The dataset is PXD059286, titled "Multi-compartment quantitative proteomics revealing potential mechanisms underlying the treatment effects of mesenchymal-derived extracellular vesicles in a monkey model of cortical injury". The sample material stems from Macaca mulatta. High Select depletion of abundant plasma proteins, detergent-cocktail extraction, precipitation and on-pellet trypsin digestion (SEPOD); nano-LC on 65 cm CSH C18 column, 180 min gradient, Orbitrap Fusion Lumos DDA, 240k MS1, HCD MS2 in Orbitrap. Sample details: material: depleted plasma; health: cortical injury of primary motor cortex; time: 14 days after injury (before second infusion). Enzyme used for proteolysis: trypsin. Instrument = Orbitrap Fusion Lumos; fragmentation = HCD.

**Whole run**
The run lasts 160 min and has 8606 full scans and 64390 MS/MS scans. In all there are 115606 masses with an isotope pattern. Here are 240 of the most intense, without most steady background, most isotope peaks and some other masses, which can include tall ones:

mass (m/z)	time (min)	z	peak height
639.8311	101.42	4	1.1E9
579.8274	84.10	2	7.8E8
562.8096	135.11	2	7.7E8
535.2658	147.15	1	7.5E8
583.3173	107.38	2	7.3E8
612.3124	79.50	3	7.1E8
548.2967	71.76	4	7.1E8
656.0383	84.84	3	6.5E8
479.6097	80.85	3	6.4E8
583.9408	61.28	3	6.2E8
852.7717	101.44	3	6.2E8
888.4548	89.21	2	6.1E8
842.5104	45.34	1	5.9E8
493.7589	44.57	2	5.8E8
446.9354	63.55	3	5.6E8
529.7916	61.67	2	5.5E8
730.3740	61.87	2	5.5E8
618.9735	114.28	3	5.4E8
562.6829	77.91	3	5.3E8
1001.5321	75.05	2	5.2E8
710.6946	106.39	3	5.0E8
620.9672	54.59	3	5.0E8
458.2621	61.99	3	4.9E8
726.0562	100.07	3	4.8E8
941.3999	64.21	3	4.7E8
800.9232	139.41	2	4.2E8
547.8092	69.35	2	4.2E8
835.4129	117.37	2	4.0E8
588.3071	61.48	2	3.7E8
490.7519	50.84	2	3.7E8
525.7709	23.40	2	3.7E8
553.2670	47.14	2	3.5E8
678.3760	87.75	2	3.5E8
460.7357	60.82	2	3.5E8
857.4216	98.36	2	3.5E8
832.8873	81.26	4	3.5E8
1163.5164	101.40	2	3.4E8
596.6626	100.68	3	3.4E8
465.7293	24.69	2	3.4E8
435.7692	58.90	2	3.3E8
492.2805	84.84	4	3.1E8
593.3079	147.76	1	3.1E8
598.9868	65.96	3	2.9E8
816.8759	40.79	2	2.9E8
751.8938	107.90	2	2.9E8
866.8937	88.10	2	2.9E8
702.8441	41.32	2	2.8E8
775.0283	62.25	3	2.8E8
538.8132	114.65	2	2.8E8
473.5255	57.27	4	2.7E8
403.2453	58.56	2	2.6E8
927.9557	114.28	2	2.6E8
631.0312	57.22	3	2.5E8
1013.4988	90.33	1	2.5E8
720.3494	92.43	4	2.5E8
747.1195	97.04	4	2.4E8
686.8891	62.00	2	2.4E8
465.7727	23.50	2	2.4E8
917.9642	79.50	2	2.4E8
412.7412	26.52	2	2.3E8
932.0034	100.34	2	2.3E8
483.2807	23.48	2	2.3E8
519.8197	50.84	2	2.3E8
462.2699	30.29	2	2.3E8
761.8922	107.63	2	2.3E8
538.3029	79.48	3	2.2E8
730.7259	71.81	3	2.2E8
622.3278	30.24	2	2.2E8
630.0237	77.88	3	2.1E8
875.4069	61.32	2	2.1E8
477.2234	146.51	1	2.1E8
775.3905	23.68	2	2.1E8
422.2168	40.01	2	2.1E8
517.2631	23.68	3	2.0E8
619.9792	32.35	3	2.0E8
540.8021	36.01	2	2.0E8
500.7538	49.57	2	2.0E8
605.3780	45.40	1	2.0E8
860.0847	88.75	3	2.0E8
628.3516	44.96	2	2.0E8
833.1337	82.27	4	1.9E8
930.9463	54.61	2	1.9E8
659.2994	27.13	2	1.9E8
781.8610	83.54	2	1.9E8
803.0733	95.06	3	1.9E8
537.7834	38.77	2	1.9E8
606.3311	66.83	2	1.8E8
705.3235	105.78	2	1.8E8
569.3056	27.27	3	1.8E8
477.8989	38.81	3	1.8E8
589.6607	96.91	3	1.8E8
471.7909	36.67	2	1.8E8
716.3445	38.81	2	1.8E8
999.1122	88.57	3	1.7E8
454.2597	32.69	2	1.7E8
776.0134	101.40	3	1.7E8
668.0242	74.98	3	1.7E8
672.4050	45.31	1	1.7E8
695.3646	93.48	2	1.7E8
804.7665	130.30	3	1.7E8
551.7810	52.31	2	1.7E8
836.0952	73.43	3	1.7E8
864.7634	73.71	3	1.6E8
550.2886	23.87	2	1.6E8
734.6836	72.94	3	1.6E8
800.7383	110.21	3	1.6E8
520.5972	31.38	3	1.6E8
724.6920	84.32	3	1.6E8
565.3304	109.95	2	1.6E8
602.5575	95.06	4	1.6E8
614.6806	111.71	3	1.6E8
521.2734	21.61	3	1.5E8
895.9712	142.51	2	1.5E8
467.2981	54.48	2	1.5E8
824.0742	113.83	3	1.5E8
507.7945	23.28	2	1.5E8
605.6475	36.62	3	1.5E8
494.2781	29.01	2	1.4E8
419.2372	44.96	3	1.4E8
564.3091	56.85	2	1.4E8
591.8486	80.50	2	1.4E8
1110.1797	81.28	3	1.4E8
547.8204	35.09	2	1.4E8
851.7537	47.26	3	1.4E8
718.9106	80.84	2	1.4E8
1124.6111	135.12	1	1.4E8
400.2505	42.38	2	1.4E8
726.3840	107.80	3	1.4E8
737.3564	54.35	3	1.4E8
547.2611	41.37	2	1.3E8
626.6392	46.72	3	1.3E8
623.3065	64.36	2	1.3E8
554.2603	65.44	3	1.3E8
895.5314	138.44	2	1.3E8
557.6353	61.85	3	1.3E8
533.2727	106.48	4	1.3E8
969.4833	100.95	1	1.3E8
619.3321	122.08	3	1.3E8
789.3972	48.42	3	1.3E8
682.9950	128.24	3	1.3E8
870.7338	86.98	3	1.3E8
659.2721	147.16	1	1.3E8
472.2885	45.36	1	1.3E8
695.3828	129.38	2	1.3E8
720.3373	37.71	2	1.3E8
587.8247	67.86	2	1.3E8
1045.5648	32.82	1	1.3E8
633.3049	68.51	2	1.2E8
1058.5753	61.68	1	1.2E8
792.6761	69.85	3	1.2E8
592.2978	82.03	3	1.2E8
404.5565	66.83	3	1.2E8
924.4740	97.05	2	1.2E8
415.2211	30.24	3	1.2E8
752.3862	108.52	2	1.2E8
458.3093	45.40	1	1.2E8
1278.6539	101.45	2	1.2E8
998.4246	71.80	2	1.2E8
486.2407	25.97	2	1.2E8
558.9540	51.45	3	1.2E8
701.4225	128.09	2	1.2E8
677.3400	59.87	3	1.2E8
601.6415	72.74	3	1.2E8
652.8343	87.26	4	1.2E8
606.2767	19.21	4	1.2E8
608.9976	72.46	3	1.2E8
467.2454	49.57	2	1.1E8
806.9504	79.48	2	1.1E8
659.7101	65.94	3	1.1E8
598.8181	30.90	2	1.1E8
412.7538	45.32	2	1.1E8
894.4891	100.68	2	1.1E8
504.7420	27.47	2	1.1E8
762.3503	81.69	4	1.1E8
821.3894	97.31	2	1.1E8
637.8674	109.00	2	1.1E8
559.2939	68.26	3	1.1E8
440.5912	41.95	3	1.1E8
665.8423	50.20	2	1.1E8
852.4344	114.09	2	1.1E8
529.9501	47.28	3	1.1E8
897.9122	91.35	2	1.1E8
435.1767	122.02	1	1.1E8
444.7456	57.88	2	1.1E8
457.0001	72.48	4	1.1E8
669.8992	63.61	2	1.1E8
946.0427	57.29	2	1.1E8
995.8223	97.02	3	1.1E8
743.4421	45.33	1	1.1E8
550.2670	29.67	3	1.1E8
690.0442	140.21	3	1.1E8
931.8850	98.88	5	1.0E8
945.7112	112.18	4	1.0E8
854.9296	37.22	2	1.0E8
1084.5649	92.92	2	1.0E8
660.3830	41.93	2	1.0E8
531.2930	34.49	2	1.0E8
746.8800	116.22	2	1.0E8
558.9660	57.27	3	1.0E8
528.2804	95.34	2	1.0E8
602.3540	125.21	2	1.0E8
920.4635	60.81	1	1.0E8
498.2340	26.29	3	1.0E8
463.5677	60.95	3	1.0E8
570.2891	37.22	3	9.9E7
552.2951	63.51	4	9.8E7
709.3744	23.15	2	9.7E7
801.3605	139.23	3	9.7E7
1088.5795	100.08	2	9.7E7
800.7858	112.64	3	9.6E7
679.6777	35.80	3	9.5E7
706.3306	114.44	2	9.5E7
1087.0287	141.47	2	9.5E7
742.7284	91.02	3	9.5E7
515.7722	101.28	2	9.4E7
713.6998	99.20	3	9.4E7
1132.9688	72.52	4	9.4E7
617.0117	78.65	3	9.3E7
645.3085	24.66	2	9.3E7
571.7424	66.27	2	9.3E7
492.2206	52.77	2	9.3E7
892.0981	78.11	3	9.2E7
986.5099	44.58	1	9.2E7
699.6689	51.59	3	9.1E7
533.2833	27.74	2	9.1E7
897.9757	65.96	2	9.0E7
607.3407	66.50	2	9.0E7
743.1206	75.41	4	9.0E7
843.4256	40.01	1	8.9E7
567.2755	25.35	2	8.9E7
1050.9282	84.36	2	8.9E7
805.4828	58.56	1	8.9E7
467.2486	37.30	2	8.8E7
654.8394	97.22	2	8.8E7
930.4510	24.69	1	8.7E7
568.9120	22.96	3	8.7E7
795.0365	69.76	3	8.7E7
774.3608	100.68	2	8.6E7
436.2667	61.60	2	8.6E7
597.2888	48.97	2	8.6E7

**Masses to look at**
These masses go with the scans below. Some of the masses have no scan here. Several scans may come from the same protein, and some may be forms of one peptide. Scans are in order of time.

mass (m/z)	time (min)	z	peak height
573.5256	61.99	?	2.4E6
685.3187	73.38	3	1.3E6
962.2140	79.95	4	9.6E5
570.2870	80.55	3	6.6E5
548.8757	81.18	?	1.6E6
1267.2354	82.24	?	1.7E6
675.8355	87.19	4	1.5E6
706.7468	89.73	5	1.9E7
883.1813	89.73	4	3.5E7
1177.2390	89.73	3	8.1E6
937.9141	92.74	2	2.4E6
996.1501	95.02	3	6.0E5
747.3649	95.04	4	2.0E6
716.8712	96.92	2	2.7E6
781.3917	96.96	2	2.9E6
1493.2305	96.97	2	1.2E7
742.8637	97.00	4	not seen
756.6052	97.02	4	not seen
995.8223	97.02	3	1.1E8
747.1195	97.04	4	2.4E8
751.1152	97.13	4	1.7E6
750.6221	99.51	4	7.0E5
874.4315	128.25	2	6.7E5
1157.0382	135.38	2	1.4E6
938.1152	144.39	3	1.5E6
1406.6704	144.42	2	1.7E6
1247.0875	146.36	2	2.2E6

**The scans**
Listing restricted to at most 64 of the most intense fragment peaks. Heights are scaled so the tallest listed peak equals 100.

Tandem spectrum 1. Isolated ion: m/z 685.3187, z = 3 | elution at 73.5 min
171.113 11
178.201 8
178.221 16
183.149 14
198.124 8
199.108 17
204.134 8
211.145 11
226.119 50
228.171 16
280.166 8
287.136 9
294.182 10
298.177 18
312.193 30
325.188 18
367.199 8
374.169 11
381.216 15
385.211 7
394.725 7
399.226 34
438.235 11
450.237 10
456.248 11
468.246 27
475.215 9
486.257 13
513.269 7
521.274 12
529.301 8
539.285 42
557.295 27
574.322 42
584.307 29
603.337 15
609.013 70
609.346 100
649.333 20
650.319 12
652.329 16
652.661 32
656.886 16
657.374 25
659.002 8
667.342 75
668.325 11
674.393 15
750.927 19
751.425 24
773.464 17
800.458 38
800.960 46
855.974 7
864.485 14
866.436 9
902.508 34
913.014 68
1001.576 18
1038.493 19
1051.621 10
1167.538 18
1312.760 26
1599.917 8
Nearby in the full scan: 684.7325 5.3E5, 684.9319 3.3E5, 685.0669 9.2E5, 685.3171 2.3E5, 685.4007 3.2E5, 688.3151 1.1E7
What each peak is: none
Proposed peptide: none found
Seems to contain ions of: KVPQVSTPTLVEVSRNLGK, 3+, precursor 684.73. Ions: y2 204.134, b2 228.171, y6 674.393, y7 773.464, y8 902.508, y9 1001.576, b10 1051.621, y12 1312.760, y15 1599.917

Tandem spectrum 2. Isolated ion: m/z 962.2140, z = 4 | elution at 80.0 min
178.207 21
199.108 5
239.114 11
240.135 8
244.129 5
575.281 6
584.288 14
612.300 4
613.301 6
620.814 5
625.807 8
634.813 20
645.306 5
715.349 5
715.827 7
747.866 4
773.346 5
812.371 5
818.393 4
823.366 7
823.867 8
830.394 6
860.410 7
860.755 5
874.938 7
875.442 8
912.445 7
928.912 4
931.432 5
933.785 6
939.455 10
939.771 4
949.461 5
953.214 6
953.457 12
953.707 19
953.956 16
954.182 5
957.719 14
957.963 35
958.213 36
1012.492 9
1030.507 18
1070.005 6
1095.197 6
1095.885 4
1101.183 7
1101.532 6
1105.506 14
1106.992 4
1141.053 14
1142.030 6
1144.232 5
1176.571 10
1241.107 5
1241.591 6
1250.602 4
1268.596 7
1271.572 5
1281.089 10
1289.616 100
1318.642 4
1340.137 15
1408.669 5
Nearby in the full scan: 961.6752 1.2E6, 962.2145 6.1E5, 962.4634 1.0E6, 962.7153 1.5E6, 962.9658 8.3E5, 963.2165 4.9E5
What each peak is: {"818.393": "y14²⁺", "874.938": "y15²⁺", "939.455": "y16²⁺", "1070.005": "y18²⁺", "1141.053": "y20²⁺", "1176.571": "y21²⁺", "1241.107": "y22²⁺", "1289.616": "y23²⁺", "1340.137": "y24²⁺", "1408.669": "y25²⁺", "1101.183": "y30³⁺", "715.349": "b7", "830.394": "b8", "931.432": "b9", "1030.507": "b10", "584.288": "b11²⁺", "1268.596": "b12", "634.813": "b12²⁺", "747.866": "b14²⁺", "1271.572": "y11-NH3", "1281.089": "y23-NH3²⁺", "812.371": "b8-H2O", "1012.492": "b10-H2O", "575.281": "b11-H2O²⁺", "1250.602": "b12-H2O", "625.807": "b12-H2O²⁺", "957.719": "p-H2O⁴⁺", "957.963": "p-NH3⁴⁺", "199.108": "internal TP", "239.114": "internal HT", "875.442": "y15²⁺ isotope", "958.213": "p-NH3⁴⁺ isotope"}
Proposed peptide: EGETKAVDTVHTPEAAANFELTFVGPQHAGSYRC[Carbamidomethyl]R
Assignment confidence: very likely, 90%
Source protein: Alpha-1-B glycoprotein (A1BG, F7FJQ0)

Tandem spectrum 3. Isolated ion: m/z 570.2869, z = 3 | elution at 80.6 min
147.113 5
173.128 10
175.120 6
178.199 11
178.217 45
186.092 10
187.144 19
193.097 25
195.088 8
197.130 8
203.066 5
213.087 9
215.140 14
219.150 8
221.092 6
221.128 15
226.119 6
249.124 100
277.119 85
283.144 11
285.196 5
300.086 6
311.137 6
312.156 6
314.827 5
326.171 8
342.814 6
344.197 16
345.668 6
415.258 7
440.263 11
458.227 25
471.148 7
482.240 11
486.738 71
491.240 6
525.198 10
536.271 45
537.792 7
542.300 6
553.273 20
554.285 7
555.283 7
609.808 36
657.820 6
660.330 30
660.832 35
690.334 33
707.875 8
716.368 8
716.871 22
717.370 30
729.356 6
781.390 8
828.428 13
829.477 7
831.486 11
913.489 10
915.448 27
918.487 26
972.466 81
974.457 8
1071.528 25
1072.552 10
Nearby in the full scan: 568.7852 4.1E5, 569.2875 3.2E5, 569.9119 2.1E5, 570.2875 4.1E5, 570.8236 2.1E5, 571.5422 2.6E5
What each peak is: {"175.120": "y1", "482.240": "y4", "553.273": "y5", "690.334": "y6", "345.668": "y6²⁺", "915.448": "y8", "458.227": "y8²⁺", "972.466": "y9", "486.738": "y9²⁺", "1071.528": "y10", "536.271": "y10²⁺", "609.808": "y11²⁺", "660.330": "y12²⁺", "716.871": "y13²⁺", "781.390": "y14²⁺", "277.119": "b2", "707.875": "y13-H2O²⁺", "249.124": "a2", "187.144": "internal LT-CO", "197.130": "internal LT-H2O", "215.140": "internal LT", "226.119": "internal PQ", "491.240": "internal PQHAG", "660.832": "y12²⁺ isotope", "717.370": "y13²⁺ isotope"}
Proposed peptide: FELTFVGPQHAGSYR
Assignment confidence: near certain, 99%
Source protein: Alpha-1-B glycoprotein (A1BG, F7FJQ0)

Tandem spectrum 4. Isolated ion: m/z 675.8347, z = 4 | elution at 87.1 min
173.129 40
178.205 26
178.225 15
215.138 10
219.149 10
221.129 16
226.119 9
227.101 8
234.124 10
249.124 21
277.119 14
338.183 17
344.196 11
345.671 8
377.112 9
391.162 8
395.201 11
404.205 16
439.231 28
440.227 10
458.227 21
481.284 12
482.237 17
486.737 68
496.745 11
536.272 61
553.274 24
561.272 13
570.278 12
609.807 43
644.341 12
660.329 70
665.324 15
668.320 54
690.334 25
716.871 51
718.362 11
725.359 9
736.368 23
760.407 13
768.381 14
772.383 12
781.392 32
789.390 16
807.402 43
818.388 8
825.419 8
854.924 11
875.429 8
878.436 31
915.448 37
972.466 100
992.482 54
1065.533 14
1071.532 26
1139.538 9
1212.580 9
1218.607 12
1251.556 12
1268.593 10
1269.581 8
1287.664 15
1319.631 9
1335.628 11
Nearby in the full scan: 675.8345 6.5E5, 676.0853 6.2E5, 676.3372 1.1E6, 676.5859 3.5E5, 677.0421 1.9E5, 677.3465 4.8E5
Relative to scan 3, this peptide measures about 991.47 Da heavier. The peaks in common include that scan's y9, y9²⁺, y10, y10²⁺, y11²⁺, y12²⁺, y13²⁺ and y14²⁺. Shifted by that mass: that scan's b2 to 1268.593 (b12 here).
What each peak is: {"482.237": "y4", "553.274": "y5", "690.334": "y6", "345.671": "y6²⁺", "818.388": "y7", "915.448": "y8", "458.227": "y8²⁺", "972.466": "y9", "486.737": "y9²⁺", "1071.532": "y10", "536.272": "y10²⁺", "1218.607": "y11", "609.807": "y11²⁺", "660.329": "y12²⁺", "716.871": "y13²⁺", "781.392": "y14²⁺", "854.924": "y15²⁺", "338.183": "b3", "439.231": "b4", "665.324": "b6", "736.368": "b7", "807.402": "b8", "404.205": "b8²⁺", "878.436": "b9", "992.482": "b10", "496.745": "b10²⁺", "570.278": "b11²⁺", "1268.593": "b12", "772.383": "y14-H2O²⁺", "789.390": "b8-H2O", "395.201": "b8-H2O²⁺", "561.272": "b11-H2O²⁺", "1251.556": "b12-NH3", "1065.533": "b20-H2O²⁺", "173.129": "a2", "215.138": "internal LT", "221.129": "internal TF-CO", "226.119": "internal PQ", "227.101": "internal PE", "249.124": "internal TF", "277.119": "internal FE", "391.162": "internal NFE"}
Proposed peptide: TVHTPEAAANFELTFVGPQHAGSYR
Assignment confidence: near certain, 99%
Source protein: Alpha-1-B glycoprotein (A1BG, F7FJQ0)

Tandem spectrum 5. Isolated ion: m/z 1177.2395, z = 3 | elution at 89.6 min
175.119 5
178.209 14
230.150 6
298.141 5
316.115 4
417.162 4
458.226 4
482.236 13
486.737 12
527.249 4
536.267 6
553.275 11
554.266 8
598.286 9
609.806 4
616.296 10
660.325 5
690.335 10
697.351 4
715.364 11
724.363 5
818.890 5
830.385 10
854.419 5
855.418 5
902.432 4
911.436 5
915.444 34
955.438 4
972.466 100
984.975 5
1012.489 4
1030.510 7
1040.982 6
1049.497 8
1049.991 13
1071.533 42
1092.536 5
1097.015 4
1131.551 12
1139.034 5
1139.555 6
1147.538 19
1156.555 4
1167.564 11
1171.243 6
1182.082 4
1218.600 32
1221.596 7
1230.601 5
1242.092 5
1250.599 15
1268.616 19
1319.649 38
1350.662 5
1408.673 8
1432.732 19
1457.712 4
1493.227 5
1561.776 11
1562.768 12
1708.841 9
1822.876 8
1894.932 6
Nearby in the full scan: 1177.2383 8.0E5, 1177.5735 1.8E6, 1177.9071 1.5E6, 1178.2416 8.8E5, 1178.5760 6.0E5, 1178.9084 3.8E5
Compared with scan 2, the neutral mass is about 316.13 Da lighter. Shared peaks include that scan's b7, b8, b10 and b12. Shifted by that mass, divided by the ion's charge: scan 2's y14²⁺ to 660.325 (y12²⁺ here), y23²⁺ to 1131.551 (y21²⁺ here), y24²⁺ to 1182.082 (y22²⁺ here), y25²⁺ to 1250.599 (y23²⁺ here).
What each peak is: {"175.119": "y1", "482.236": "y4", "553.275": "y5", "690.335": "y6", "915.444": "y8", "458.226": "y8²⁺", "972.466": "y9", "486.737": "y9²⁺", "1071.533": "y10", "536.267": "y10²⁺", "1218.600": "y11", "609.806": "y11²⁺", "1319.649": "y12", "660.325": "y12²⁺", "1432.732": "y13", "1561.776": "y14", "1708.841": "y15", "1822.876": "y16", "1131.551": "y21²⁺", "1182.082": "y22²⁺", "1250.599": "y23²⁺", "1350.662": "y25²⁺", "1457.712": "y27²⁺", "1493.227": "y28²⁺", "316.115": "b3", "417.162": "b4", "616.296": "b6", "715.364": "b7", "830.385": "b8", "1030.510": "b10", "1167.564": "b11", "1268.616": "b12", "818.890": "b16²⁺", "854.419": "b17²⁺", "911.436": "b18²⁺", "984.975": "b19²⁺", "1049.497": "b20²⁺", "1156.555": "b22²⁺", "955.438": "y9-NH3", "1242.092": "y23-NH3²⁺", "527.249": "b5-H2O", "598.286": "b6-H2O", "697.351": "b7-H2O", "1012.489": "b10-H2O", "902.432": "b18-H2O²⁺", "1040.982": "b20-NH3²⁺", "1097.015": "b21-H2O²⁺", "1147.538": "b22-H2O²⁺", "1171.243": "p-H2O³⁺", "230.150": "internal TK", "298.141": "internal PEA", "1049.991": "b20²⁺ isotope", "1562.768": "y14 isotope"}
Proposed peptide: EGETKAVDTVHTPEAAANFELTFVGPQHAGSYR
Assignment confidence: near certain, 99%
Source protein: Alpha-1-B glycoprotein (A1BG, F7FJQ0)

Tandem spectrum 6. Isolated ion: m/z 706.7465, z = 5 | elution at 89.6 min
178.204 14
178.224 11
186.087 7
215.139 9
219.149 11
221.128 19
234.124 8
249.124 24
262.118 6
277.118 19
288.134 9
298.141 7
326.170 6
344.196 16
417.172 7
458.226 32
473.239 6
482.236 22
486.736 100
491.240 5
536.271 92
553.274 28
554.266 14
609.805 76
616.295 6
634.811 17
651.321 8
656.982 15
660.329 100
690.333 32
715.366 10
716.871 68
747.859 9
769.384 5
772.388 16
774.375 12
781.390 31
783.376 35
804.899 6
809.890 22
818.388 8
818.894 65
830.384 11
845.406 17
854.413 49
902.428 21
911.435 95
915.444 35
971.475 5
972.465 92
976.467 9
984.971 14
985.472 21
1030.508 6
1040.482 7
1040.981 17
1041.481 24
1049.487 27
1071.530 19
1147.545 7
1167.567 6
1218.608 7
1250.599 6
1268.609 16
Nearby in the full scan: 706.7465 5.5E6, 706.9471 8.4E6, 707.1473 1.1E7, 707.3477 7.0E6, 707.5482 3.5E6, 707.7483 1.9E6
Same neutral mass as scan 5, in a different charge state and at about the same time. The peaks in common include scan 5's y9, y9²⁺, y10, y10²⁺, y11, y11²⁺, y12²⁺ and y23²⁺.
What each peak is: {"482.236": "y4", "553.274": "y5", "690.333": "y6", "818.388": "y7", "915.444": "y8", "458.226": "y8²⁺", "972.465": "y9", "486.736": "y9²⁺", "1071.530": "y10", "536.271": "y10²⁺", "1218.608": "y11", "609.805": "y11²⁺", "660.329": "y12²⁺", "716.871": "y13²⁺", "781.390": "y14²⁺", "1250.599": "y23²⁺", "616.295": "b6", "715.366": "b7", "830.384": "b8", "1030.508": "b10", "1167.567": "b11", "1268.609": "b12", "634.811": "b12²⁺", "747.859": "b14²⁺", "783.376": "b15²⁺", "818.894": "b16²⁺", "854.413": "b17²⁺", "911.435": "b18²⁺", "984.971": "b19²⁺", "656.982": "b19³⁺", "1049.487": "b20²⁺", "651.321": "y12-H2O²⁺", "772.388": "y14-H2O²⁺", "774.375": "b15-H2O²⁺", "809.890": "b16-H2O²⁺", "845.406": "b17-H2O²⁺", "902.428": "b18-H2O²⁺", "1040.482": "b20-H2O²⁺", "1040.981": "b20-NH3²⁺", "1147.545": "b22-H2O²⁺", "186.087": "internal AN", "215.139": "internal LT", "221.128": "internal TF-CO", "234.124": "internal NF-CO", "249.124": "internal TF", "262.118": "internal NF", "277.118": "internal FE", "298.141": "internal PEA", "491.240": "internal PQHAG", "985.472": "b19²⁺ isotope", "1041.481": "b20-NH3²⁺ isotope"}
Proposed peptide: EGETKAVDTVHTPEAAANFELTFVGPQHAGSYR
Assignment confidence: near certain, 98%
Source protein: Alpha-1-B glycoprotein (A1BG, F7FJQ0)

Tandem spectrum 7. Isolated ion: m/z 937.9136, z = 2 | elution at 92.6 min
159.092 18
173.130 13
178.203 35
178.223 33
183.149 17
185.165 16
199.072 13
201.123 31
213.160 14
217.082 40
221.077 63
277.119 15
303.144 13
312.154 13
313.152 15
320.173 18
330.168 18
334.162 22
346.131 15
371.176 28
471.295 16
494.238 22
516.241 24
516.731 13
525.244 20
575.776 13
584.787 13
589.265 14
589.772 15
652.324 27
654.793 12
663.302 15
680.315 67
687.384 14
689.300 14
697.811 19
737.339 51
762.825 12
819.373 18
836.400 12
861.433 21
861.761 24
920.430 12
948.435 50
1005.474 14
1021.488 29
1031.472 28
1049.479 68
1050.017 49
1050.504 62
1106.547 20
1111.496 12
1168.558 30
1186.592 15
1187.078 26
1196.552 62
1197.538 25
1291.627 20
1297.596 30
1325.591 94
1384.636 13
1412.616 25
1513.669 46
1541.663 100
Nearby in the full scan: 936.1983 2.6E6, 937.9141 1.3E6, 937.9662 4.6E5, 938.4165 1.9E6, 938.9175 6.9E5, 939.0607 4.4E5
What each peak is: {"221.077": "y2", "334.162": "y3", "320.173": "b2", "494.238": "b4", "680.315": "b5", "737.339": "b6", "948.435": "b8", "1049.479": "b9", "525.244": "b9²⁺", "1196.552": "b10", "1325.591": "b11", "663.302": "b11²⁺", "1412.616": "b12", "1541.663": "b13", "303.144": "b2-NH3", "1031.472": "b9-H2O", "516.241": "b9-H2O²⁺", "516.731": "b9-NH3²⁺", "589.772": "b10-H2O²⁺", "654.793": "b11-NH3²⁺", "697.811": "b12-H2O²⁺", "762.825": "b13-NH3²⁺", "819.373": "b14-NH3²⁺", "652.324": "a5", "1021.488": "a9", "1168.558": "a10", "1297.596": "a11", "1384.636": "a12", "1513.669": "a13", "173.130": "internal LS-CO", "199.072": "internal ES-H2O", "201.123": "internal LS", "217.082": "internal ES", "277.119": "internal FE", "312.154": "internal SEL-H2O", "313.152": "internal PNT", "330.168": "internal SEL", "589.265": "internal PNTFE", "159.092": "imm. W"}
Proposed peptide: YRSSWGPNTFESELSD
Assignment confidence: near certain, 99%
Source protein: Alpha-1-B glycoprotein (A1BG, F7FJQ0)

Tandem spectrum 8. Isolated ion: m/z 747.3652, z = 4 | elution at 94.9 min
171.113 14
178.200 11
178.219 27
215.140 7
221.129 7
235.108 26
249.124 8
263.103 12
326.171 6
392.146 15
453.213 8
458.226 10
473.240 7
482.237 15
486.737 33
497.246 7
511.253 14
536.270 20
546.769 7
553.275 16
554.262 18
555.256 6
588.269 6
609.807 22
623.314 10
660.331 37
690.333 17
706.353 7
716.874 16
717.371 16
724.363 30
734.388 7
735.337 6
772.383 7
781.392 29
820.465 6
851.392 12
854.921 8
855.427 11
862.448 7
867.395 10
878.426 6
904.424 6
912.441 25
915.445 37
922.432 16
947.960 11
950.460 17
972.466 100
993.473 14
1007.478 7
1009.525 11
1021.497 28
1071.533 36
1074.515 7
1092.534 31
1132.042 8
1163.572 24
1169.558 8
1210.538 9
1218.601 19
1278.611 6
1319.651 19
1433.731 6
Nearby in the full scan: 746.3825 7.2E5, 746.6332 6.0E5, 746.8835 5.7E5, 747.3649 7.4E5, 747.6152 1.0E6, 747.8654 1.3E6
Compared with scan 4, the neutral mass is about 286.12 Da heavier. Shared peaks include scan 4's y10, y10²⁺, y11, y11²⁺, y12²⁺, y13²⁺, y14²⁺ and y15²⁺. Moved by the same mass: that scan's b10 to 1278.611 (b13 here).
What each peak is: {"482.237": "y4", "553.275": "y5", "690.333": "y6", "915.445": "y8", "458.226": "y8²⁺", "972.466": "y9", "486.737": "y9²⁺", "1071.533": "y10", "536.270": "y10²⁺", "1218.601": "y11", "609.807": "y11²⁺", "1319.651": "y12", "660.331": "y12²⁺", "716.874": "y13²⁺", "781.392": "y14²⁺", "854.921": "y15²⁺", "912.441": "y16²⁺", "947.960": "y17²⁺", "1132.042": "y21²⁺", "171.113": "b2", "623.314": "b6", "724.363": "b7", "950.460": "b9", "1021.497": "b10", "511.253": "b10²⁺", "1092.534": "b11", "546.769": "b11²⁺", "1163.572": "b12", "1278.611": "b13", "772.383": "y14-H2O²⁺", "706.353": "b7-H2O", "1074.515": "b11-H2O", "215.140": "internal LT", "221.129": "internal TF-CO", "235.108": "internal N[Deamidated]F-CO", "249.124": "internal TF", "263.103": "internal N[Deamidated]F", "392.146": "internal N[Deamidated]FE", "453.213": "internal DTVH", "717.371": "y13²⁺ isotope", "855.427": "y15²⁺ isotope"}
Proposed peptide: AVDTVHTPEAAAN[Deamidated]FELTFVGPQHAGSYR
Assignment confidence: near certain, 98%
Source protein: Alpha-1-B glycoprotein (A1BG, F7FJQ0)

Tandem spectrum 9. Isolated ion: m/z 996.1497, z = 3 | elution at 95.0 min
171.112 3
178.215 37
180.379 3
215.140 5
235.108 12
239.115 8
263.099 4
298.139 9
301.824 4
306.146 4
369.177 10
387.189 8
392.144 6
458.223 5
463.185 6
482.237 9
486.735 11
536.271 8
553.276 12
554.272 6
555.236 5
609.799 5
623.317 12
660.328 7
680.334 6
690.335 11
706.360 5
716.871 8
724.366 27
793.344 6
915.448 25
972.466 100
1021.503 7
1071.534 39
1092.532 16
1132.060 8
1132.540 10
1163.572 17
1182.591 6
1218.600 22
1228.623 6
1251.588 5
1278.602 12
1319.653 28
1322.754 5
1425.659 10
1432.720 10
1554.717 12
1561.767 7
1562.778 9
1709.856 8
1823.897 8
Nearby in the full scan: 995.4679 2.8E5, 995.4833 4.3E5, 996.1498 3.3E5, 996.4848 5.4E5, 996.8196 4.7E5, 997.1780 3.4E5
Same neutral mass as scan 8, at another charge and at about the same time. The peaks in common include that scan's y10, y10²⁺, y11, y11²⁺, y12, y12²⁺, y13²⁺ and y21²⁺.
What each peak is: {"482.237": "y4", "553.276": "y5", "690.335": "y6", "915.448": "y8", "458.223": "y8²⁺", "972.466": "y9", "486.735": "y9²⁺", "1071.534": "y10", "536.271": "y10²⁺", "1218.600": "y11", "609.799": "y11²⁺", "1319.653": "y12", "660.328": "y12²⁺", "1432.720": "y13", "716.871": "y13²⁺", "1561.767": "y14", "1823.897": "y16", "1132.060": "y21²⁺", "171.112": "b2", "387.189": "b4", "623.317": "b6", "724.366": "b7", "1021.503": "b10", "1092.532": "b11", "1163.572": "b12", "1278.602": "b13", "1425.659": "b14", "1554.717": "b15", "369.177": "b4-H2O", "706.360": "b7-H2O", "215.140": "internal LT", "239.115": "internal HT", "298.139": "internal PEA", "392.144": "internal N[Deamidated]FE", "463.185": "internal AN[Deamidated]FE", "1562.778": "y14 isotope"}
Proposed peptide: AVDTVHTPEAAAN[Deamidated]FELTFVGPQHAGSYR
Assignment confidence: near certain, 99%
Source protein: Alpha-1-B glycoprotein (A1BG, F7FJQ0)

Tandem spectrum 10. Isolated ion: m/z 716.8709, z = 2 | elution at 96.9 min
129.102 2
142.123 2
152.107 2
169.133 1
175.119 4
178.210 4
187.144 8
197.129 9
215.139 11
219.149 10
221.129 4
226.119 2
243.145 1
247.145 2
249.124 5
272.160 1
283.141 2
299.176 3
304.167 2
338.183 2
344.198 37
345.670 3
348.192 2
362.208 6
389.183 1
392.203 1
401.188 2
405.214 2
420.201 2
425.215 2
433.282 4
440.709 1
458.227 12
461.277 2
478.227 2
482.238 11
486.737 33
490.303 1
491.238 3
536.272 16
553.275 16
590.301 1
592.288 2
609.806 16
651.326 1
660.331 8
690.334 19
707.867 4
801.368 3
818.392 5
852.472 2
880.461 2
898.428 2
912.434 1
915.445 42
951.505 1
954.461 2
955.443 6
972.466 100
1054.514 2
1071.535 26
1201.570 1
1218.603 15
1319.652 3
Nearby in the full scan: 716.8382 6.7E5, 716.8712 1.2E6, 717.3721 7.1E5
Compared with scan 3, this peptide measures about 276.11 Da lighter. Recurring here: that scan's y8, y8²⁺, y9, y9²⁺, y10, y10²⁺, y11²⁺ and y12²⁺.
What each peak is: {"175.119": "y1", "338.183": "y2", "425.215": "y3", "482.238": "y4", "553.275": "y5", "690.334": "y6", "345.670": "y6²⁺", "818.392": "y7", "915.445": "y8", "458.227": "y8²⁺", "972.466": "y9", "486.737": "y9²⁺", "1071.535": "y10", "536.272": "y10²⁺", "1218.603": "y11", "609.806": "y11²⁺", "1319.652": "y12", "660.331": "y12²⁺", "215.139": "b2", "362.208": "b3", "461.277": "b4", "951.505": "b9", "801.368": "y7-NH3", "401.188": "y7-NH3²⁺", "954.461": "y9-H2O", "955.443": "y9-NH3", "478.227": "y9-NH3²⁺", "1054.514": "y10-NH3", "1201.570": "y11-NH3", "651.326": "y12-H2O²⁺", "197.129": "b2-H2O", "344.198": "b3-H2O", "187.144": "a2", "433.282": "a4", "707.867": "p-H2O²⁺", "219.149": "internal FV-CO", "221.129": "internal TF-CO", "226.119": "internal PQ", "247.145": "internal FV", "249.124": "internal TF", "283.141": "internal GPQ", "304.167": "internal FVG", "348.192": "internal TFV", "405.214": "internal TFVG", "420.201": "internal GPQH", "491.238": "internal PQHAG"}
Proposed peptide: LTFVGPQHAGSYR
Assignment confidence: near certain, 99%
Source protein: Alpha-1-B glycoprotein (A1BG, F7FJQ0)

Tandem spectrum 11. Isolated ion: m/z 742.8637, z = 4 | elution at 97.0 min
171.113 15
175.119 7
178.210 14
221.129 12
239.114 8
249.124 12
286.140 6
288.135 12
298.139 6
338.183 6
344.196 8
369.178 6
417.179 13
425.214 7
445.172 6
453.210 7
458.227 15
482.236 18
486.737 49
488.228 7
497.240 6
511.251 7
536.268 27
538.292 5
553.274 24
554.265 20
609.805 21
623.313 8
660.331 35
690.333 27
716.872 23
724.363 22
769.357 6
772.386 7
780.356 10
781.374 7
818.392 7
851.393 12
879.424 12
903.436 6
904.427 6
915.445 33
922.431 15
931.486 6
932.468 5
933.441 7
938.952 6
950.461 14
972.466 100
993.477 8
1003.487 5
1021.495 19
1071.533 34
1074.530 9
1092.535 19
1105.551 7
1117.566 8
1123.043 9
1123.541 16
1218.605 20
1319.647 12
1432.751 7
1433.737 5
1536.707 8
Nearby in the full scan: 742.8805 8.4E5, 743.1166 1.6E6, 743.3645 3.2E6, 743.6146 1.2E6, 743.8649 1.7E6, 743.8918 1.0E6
Against scan 9, this peptide measures about 18.00 Da lighter. Shared peaks include scan 9's y9²⁺, y10, y10²⁺, y11, y11²⁺, y12, y12²⁺ and y13²⁺. Moved by the same mass, divided by the ion's charge: scan 9's b15 to 1536.707, y21²⁺ to 1123.043.
What each peak is: {"175.119": "y1", "338.183": "y2", "425.214": "y3", "482.236": "y4", "553.274": "y5", "690.333": "y6", "818.392": "y7", "915.445": "y8", "458.227": "y8²⁺", "972.466": "y9", "486.737": "y9²⁺", "1071.533": "y10", "536.268": "y10²⁺", "1218.605": "y11", "609.805": "y11²⁺", "1319.647": "y12", "660.331": "y12²⁺", "716.872": "y13²⁺", "903.436": "y16²⁺", "938.952": "y17²⁺", "1123.043": "y21²⁺", "933.441": "y26³⁺", "171.113": "b2", "286.140": "b3", "623.313": "b6", "724.363": "b7", "950.461": "b9", "1021.495": "b10", "511.251": "b10²⁺", "1092.535": "b11", "1536.707": "b15", "772.386": "y14-H2O²⁺", "369.178": "b4-H2O", "1003.487": "b10-H2O", "221.129": "internal TF-CO", "239.114": "internal HT", "249.124": "internal TF", "298.139": "internal PEA", "445.172": "internal AN[Ammonia-loss]FE", "453.210": "internal DTVH", "1123.541": "y21²⁺ isotope"}
Proposed peptide: AVDTVHTPEAAAN[Ammonia-loss]FELTFVGPQHAGSYR
Assignment confidence: likely, 70%
Other candidates: another sequence or form, long shot, 30%
Source protein: Alpha-1-B glycoprotein (A1BG, F7FJQ0), if the peptide is right

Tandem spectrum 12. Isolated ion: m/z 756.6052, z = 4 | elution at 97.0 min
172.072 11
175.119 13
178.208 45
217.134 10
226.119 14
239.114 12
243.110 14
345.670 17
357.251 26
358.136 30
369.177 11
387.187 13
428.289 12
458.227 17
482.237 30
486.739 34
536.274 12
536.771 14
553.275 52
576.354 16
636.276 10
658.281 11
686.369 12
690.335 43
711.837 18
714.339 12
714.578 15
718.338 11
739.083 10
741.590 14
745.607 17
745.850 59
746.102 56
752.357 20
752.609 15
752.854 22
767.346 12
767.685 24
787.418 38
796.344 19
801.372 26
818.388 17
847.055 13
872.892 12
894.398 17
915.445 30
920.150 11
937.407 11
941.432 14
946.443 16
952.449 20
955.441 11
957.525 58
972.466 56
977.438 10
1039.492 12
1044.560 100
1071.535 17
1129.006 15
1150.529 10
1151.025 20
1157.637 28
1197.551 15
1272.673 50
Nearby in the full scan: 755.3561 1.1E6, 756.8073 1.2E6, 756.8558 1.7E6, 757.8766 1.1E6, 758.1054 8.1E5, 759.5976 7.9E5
What each peak is: {"175.119": "y1", "482.237": "y4", "553.275": "y5", "690.335": "y6", "345.670": "y6²⁺", "818.388": "y7", "915.445": "y8", "458.227": "y8²⁺", "972.466": "y9", "486.739": "y9²⁺", "1071.535": "y10", "536.274": "y10²⁺", "1150.529": "y21²⁺", "767.346": "y21³⁺", "387.187": "b4", "658.281": "b13²⁺", "796.344": "b15²⁺", "801.372": "y7-NH3", "955.441": "y9-NH3", "369.177": "b4-H2O", "894.398": "b17-H2O²⁺", "752.357": "p-NH3⁴⁺", "536.771": "y10²⁺ isotope", "752.609": "p-NH3⁴⁺ isotope", "752.854": "p-NH3⁴⁺ 2nd isotope", "767.685": "y21³⁺ isotope", "1151.025": "y21²⁺ isotope"}
Proposed peptide: AVDTVHTPEAAANFELTFVGPQHAGSYR with a calcium ion in place of two protons (+37.947 Da) (unlocalised)
Assignment confidence: toss-up, 40%
Other candidates: another sequence or form, toss-up, 60%
Source protein: Alpha-1-B glycoprotein (A1BG, F7FJQ0), if the peptide is right

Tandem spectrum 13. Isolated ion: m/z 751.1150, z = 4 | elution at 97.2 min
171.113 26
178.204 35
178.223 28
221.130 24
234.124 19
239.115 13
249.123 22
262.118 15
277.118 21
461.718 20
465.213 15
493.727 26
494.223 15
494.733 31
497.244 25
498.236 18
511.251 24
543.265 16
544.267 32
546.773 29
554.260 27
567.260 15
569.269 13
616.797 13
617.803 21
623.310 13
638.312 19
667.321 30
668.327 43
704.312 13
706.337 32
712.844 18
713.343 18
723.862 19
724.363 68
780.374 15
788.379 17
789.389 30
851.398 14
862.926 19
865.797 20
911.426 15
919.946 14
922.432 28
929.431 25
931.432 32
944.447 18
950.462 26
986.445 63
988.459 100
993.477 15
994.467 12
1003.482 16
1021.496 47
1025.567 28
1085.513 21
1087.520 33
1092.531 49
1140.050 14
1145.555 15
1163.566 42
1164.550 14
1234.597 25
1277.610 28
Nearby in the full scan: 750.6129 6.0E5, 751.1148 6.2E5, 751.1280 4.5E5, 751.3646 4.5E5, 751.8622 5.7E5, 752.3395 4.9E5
What each peak is: none
Proposed peptide: no confident match

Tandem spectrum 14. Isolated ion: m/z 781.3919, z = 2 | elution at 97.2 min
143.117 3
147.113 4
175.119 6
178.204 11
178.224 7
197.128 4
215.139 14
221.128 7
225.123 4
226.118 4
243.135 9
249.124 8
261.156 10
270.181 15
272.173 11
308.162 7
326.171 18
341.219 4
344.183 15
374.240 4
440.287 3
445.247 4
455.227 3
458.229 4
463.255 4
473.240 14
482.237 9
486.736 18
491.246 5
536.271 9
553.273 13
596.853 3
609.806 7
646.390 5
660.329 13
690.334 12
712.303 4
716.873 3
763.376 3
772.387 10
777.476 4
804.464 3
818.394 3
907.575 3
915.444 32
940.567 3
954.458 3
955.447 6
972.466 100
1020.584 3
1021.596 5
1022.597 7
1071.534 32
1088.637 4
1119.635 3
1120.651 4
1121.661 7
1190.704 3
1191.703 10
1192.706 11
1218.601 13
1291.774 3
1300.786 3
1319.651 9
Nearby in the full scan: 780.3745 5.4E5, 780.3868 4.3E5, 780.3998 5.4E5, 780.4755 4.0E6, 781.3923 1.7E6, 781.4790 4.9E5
Against scan 10, this peptide measures about 129.04 Da heavier. Recurring here: scan 10's y9, y9²⁺, y10, y10²⁺, y11, y11²⁺, y12 and y12²⁺. Moved by the same mass: that scan's b2 to 344.183 (b3 here), b3 to 491.246 (b4 here).
What each peak is: {"175.119": "y1", "482.237": "y4", "553.273": "y5", "690.334": "y6", "818.394": "y7", "915.444": "y8", "458.229": "y8²⁺", "972.466": "y9", "486.736": "y9²⁺", "1071.534": "y10", "536.271": "y10²⁺", "1218.601": "y11", "609.806": "y11²⁺", "1319.651": "y12", "660.329": "y12²⁺", "716.873": "y13²⁺", "243.135": "b2", "344.183": "b3", "491.246": "b4", "954.458": "y9-H2O", "955.447": "y9-NH3", "225.123": "b2-H2O", "326.171": "b3-H2O", "473.240": "b4-H2O", "215.139": "a2", "463.255": "a4", "772.387": "p-H2O²⁺", "221.128": "internal TF-CO", "226.118": "internal PQ", "249.124": "internal TF"}
Proposed peptide: ELTFVGPQHAGSYR
Assignment confidence: near certain, 99%
Source protein: Alpha-1-B glycoprotein (A1BG, F7FJQ0)

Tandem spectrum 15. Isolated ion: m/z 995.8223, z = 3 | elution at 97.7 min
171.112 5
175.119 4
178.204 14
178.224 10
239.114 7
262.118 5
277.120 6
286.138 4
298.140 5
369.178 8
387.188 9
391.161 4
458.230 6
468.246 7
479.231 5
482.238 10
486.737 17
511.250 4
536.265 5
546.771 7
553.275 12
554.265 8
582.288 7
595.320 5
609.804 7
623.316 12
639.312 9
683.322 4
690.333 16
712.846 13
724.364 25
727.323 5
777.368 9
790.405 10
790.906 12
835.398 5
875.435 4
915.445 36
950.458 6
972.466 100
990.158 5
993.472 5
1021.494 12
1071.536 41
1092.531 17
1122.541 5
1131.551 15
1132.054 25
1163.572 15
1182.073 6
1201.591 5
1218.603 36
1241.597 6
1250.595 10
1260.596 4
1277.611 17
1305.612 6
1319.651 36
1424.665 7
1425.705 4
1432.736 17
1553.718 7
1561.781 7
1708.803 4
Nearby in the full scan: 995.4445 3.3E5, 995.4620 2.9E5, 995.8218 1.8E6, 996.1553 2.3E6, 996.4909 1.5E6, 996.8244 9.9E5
Against scan 9, the neutral mass is about 0.98 Da lighter. Shared peaks include scan 9's y9²⁺, y10, y10²⁺, y11, y11²⁺, y12, y13 and y14. Moved by the same mass, divided by the ion's charge: that scan's b13 to 1277.611, b14 to 1424.665, b15 to 1553.718, y21²⁺ to 1131.551.
What each peak is: {"175.119": "y1", "482.238": "y4", "553.275": "y5", "690.333": "y6", "915.445": "y8", "458.230": "y8²⁺", "972.466": "y9", "486.737": "y9²⁺", "1071.536": "y10", "536.265": "y10²⁺", "1218.603": "y11", "609.804": "y11²⁺", "1319.651": "y12", "1432.736": "y13", "1561.781": "y14", "1131.551": "y21²⁺", "1182.073": "y22²⁺", "1250.595": "y23²⁺", "171.112": "b2", "286.138": "b3", "387.188": "b4", "623.316": "b6", "724.364": "b7", "950.458": "b9", "1021.494": "b10", "511.250": "b10²⁺", "1092.531": "b11", "546.771": "b11²⁺", "1163.572": "b12", "582.288": "b12²⁺", "1277.611": "b13", "639.312": "b13²⁺", "1424.665": "b14", "712.846": "b14²⁺", "1553.718": "b15", "777.368": "b15²⁺", "1201.591": "y11-NH3", "1122.541": "y21-H2O²⁺", "1241.597": "y23-H2O²⁺", "369.178": "b4-H2O", "468.246": "b5-H2O", "1260.596": "b13-NH3", "875.435": "b17-H2O²⁺", "595.320": "a6", "990.158": "p-NH3³⁺", "239.114": "internal HT", "262.118": "internal NF", "277.120": "internal FE", "298.140": "internal PEA", "391.161": "internal NFE", "1132.054": "y21²⁺ isotope"}
Proposed peptide: AVDTVHTPEAAANFELTFVGPQHAGSYR
Assignment confidence: near certain, 99%
Source protein: Alpha-1-B glycoprotein (A1BG, F7FJQ0)

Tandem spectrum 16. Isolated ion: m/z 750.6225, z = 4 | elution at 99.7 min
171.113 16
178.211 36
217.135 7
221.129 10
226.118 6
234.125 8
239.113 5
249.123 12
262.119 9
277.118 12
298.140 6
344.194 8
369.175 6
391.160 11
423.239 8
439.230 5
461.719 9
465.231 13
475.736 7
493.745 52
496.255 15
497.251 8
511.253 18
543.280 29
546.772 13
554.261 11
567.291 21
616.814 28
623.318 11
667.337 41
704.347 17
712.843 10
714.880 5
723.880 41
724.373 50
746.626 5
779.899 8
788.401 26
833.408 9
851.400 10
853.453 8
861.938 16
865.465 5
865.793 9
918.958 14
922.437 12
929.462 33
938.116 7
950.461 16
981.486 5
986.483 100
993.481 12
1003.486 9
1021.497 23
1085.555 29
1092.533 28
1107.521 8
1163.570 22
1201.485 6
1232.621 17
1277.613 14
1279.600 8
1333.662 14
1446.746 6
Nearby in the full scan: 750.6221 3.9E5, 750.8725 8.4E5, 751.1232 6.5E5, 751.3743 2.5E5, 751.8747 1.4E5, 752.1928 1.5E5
Relative to scan 15, this peptide measures about 14.02 Da heavier. Recurring here: scan 15's b9, b10, b10²⁺, b11, b11²⁺, b12, b13 and b14²⁺. Moved by the same mass, divided by the ion's charge: that scan's y4 to 496.255, y5 to 567.291, y6 to 704.347, y8 to 929.462, y8²⁺ to 465.231.
What each peak is: {"439.230": "y3", "496.255": "y4", "567.291": "y5", "704.347": "y6", "929.462": "y8", "465.231": "y8²⁺", "986.483": "y9", "493.745": "y9²⁺", "1085.555": "y10", "543.280": "y10²⁺", "1232.621": "y11", "616.814": "y11²⁺", "1333.662": "y12", "667.337": "y12²⁺", "1446.746": "y13", "723.880": "y13²⁺", "788.401": "y14²⁺", "861.938": "y15²⁺", "918.958": "y16²⁺", "171.113": "b2", "623.318": "b6", "950.461": "b9", "475.736": "b9²⁺", "1021.497": "b10", "511.253": "b10²⁺", "1092.533": "b11", "546.772": "b11²⁺", "1163.570": "b12", "1277.613": "b13", "712.843": "b14²⁺", "714.880": "y13-H2O²⁺", "981.486": "y18-NH3²⁺", "369.175": "b4-H2O", "1003.486": "b10-H2O", "221.129": "internal TF-CO", "226.118": "internal PQ", "234.125": "internal NF-CO", "239.113": "internal HT", "249.123": "internal TF", "262.119": "internal NF", "277.118": "internal FE", "298.140": "internal PEA", "391.160": "internal NFE", "554.261": "internal PEAAAN"}
Proposed peptide: AVDTVHTPEAAANFELTFVGPQHAGSYR[Methyl]
Assignment confidence: very likely, 85%
Other candidates: another sequence or form, long shot, 15%
Source protein: Alpha-1-B glycoprotein (A1BG, F7FJQ0)

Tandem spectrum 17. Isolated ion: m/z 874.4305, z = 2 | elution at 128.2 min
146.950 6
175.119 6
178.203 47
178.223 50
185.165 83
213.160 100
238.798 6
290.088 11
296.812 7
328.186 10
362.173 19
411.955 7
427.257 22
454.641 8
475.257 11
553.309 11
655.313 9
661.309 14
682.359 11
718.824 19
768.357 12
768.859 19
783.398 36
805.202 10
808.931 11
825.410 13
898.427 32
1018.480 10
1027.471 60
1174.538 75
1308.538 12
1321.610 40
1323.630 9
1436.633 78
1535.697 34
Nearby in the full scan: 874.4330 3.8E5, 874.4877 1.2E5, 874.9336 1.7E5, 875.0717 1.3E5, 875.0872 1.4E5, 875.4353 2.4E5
What each peak is: none
Proposed peptide: none found

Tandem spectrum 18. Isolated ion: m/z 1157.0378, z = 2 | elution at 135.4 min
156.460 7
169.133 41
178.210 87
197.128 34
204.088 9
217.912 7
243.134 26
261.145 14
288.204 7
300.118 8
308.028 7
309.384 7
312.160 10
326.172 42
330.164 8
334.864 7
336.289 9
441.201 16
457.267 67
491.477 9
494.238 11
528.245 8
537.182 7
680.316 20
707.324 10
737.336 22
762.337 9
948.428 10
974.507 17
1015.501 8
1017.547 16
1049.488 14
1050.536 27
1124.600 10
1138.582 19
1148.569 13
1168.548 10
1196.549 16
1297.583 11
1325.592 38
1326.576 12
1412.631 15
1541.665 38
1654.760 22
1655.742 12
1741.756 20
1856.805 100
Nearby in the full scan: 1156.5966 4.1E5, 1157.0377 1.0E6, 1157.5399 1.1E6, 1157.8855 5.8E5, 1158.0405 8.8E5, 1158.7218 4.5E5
Compared with scan 7, the neutral mass is about 438.25 Da heavier. Shared peaks include scan 7's b5, b6, b8, b9, b10, b11, b12 and b13.
What each peak is: {"261.145": "y2", "457.267": "y4", "494.238": "b4", "680.316": "b5", "737.336": "b6", "948.428": "b8", "1049.488": "b9", "1196.549": "b10", "1325.592": "b11", "1412.631": "b12", "1541.665": "b13", "1654.760": "b14", "1856.805": "b16", "243.134": "y2-H2O", "762.337": "b13-H2O²⁺", "1168.548": "a10", "169.133": "internal PV-CO", "197.128": "internal PV", "300.118": "internal SDP", "326.172": "internal PVE", "330.164": "internal SEL", "441.201": "internal DPVE"}
Proposed peptide: YRSSWGPNTFESELSDPVEL
Assignment confidence: near certain, 99%
Source protein: Alpha-1-B glycoprotein (A1BG, F7FJQ0)

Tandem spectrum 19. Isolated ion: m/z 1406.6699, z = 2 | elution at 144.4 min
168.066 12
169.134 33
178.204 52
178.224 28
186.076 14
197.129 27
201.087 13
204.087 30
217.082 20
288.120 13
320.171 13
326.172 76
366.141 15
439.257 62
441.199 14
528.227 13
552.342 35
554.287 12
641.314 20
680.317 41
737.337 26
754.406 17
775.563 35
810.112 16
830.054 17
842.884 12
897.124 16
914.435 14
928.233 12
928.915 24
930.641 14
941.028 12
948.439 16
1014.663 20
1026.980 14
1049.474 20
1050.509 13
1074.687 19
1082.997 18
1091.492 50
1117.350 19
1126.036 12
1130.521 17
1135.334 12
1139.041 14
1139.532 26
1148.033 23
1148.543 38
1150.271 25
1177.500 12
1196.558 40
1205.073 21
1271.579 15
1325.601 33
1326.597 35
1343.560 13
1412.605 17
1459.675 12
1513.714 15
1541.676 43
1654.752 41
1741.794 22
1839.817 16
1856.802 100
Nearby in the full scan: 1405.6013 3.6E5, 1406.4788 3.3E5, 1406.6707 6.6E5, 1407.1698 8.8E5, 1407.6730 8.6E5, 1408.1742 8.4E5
Relative to scan 18, the neutral mass is about 499.26 Da heavier. Shared peaks include scan 18's b8, b9, b10, b11, b12, b13, b14 and b16.
What each peak is: {"320.171": "b2", "680.317": "b5", "737.337": "b6", "948.439": "b8", "1049.474": "b9", "1196.558": "b10", "1325.601": "b11", "1412.605": "b12", "1541.676": "b13", "1654.752": "b14", "1741.794": "b15", "1856.802": "b16", "928.915": "b16²⁺", "1026.980": "b18²⁺", "1091.492": "b19²⁺", "1148.033": "b20²⁺", "217.082": "y2-H2O", "288.120": "y3-H2O", "1839.817": "b16-NH3", "1082.997": "b19-NH3²⁺", "1139.041": "b20-H2O²⁺", "1139.532": "b20-NH3²⁺", "169.134": "internal PV-CO", "197.129": "internal PV", "201.087": "internal AE", "326.172": "internal PVE", "439.257": "internal PVEL", "441.199": "internal DPVE", "552.342": "internal PVELL", "1148.543": "b20²⁺ isotope", "1326.597": "b11 isotope"}
Proposed peptide: YRSSWGPNTFESELSDPVELLVAES
Assignment confidence: near certain, 99%
Source protein: Alpha-1-B glycoprotein (A1BG, F7FJQ0)

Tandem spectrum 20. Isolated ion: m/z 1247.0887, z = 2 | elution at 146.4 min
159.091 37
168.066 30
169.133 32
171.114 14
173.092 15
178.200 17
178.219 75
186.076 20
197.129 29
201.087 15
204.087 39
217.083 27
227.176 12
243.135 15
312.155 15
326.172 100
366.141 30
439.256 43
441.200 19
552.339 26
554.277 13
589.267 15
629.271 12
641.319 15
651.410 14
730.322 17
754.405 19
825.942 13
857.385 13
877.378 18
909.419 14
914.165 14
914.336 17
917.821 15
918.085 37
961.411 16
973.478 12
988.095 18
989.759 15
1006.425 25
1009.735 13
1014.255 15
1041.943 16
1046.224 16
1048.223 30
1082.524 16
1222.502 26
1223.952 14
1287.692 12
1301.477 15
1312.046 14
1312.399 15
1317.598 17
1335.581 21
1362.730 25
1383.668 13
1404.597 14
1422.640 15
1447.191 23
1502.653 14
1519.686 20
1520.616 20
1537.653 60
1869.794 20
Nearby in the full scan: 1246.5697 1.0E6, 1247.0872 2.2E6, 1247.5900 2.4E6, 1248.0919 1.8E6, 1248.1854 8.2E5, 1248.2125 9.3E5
Compared with scan 19, this peptide measures about 319.16 Da lighter. Shifted by that mass: scan 19's b8 to 629.271 (b6 here), b9 to 730.322 (b7 here), b10 to 877.378 (b8 here), b11 to 1006.425 (b9 here), b13 to 1222.502 (b11 here).
What each peak is: {"629.271": "b6", "730.322": "b7", "877.378": "b8", "1006.425": "b9", "1222.502": "b11", "1335.581": "b12", "1422.640": "b13", "1537.653": "b14", "217.083": "y2-H2O", "1317.598": "b12-H2O", "1404.597": "b13-H2O", "1520.616": "b14-NH3", "312.155": "internal DPV", "326.172": "internal PVE", "439.256": "internal PVEL", "441.200": "internal DPVE", "552.339": "internal PVELL", "589.267": "internal PNTFE", "651.410": "internal PVELLV", "159.091": "imm. W"}
Proposed peptide: SSWGPNTFESELSDPVELLVAES
Assignment confidence: very likely, 90%
Source protein: Alpha-1-B glycoprotein (A1BG, F7FJQ0)

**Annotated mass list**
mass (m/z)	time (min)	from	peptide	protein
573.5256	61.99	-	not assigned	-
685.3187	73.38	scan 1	not assigned	-
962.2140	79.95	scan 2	EGETKAVDTVHTPEAAANFELTFVGPQHAGSYRC[Carbamidomethyl]R	A1BG
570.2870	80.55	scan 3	FELTFVGPQHAGSYR	A1BG
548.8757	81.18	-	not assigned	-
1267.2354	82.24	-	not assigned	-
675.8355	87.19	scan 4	TVHTPEAAANFELTFVGPQHAGSYR	A1BG
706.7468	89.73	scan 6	EGETKAVDTVHTPEAAANFELTFVGPQHAGSYR	A1BG
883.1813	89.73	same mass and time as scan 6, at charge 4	EGETKAVDTVHTPEAAANFELTFVGPQHAGSYR	A1BG
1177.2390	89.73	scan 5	EGETKAVDTVHTPEAAANFELTFVGPQHAGSYR	A1BG
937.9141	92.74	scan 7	YRSSWGPNTFESELSD	A1BG
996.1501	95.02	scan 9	AVDTVHTPEAAAN[Deamidated]FELTFVGPQHAGSYR	A1BG
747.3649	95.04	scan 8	AVDTVHTPEAAAN[Deamidated]FELTFVGPQHAGSYR	A1BG
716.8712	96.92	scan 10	LTFVGPQHAGSYR	A1BG
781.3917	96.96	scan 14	ELTFVGPQHAGSYR	A1BG
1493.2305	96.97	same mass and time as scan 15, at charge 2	AVDTVHTPEAAANFELTFVGPQHAGSYR	A1BG
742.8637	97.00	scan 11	AVDTVHTPEAAAN[Ammonia-loss]FELTFVGPQHAGSYR (uncertain)	A1BG, if the peptide is right
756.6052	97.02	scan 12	AVDTVHTPEAAANFELTFVGPQHAGSYR plus a calcium ion in place of two protons (+37.947 Da), site not determined (only a guess)	A1BG, if the peptide is right
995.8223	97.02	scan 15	AVDTVHTPEAAANFELTFVGPQHAGSYR	A1BG
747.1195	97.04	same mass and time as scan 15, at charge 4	AVDTVHTPEAAANFELTFVGPQHAGSYR	A1BG
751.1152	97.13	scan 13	not assigned	-
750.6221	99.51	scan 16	AVDTVHTPEAAANFELTFVGPQHAGSYR[Methyl]	A1BG
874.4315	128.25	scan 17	not assigned	-
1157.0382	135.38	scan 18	YRSSWGPNTFESELSDPVEL	A1BG
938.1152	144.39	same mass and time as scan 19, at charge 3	YRSSWGPNTFESELSDPVELLVAES	A1BG
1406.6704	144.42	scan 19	YRSSWGPNTFESELSDPVELLVAES	A1BG
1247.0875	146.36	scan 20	SSWGPNTFESELSDPVELLVAES	A1BG

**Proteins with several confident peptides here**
- Scans 2, 3, 4, 5, 6, 7, 8, 9, 10, 14, 15, 16, 18, 19 and 20: 11 peptides of Alpha-1-B glycoprotein (A1BG, F7FJQ0). These scans cover residues 490-549 of its 549 residues. Scans 11 and 12 may belong here too.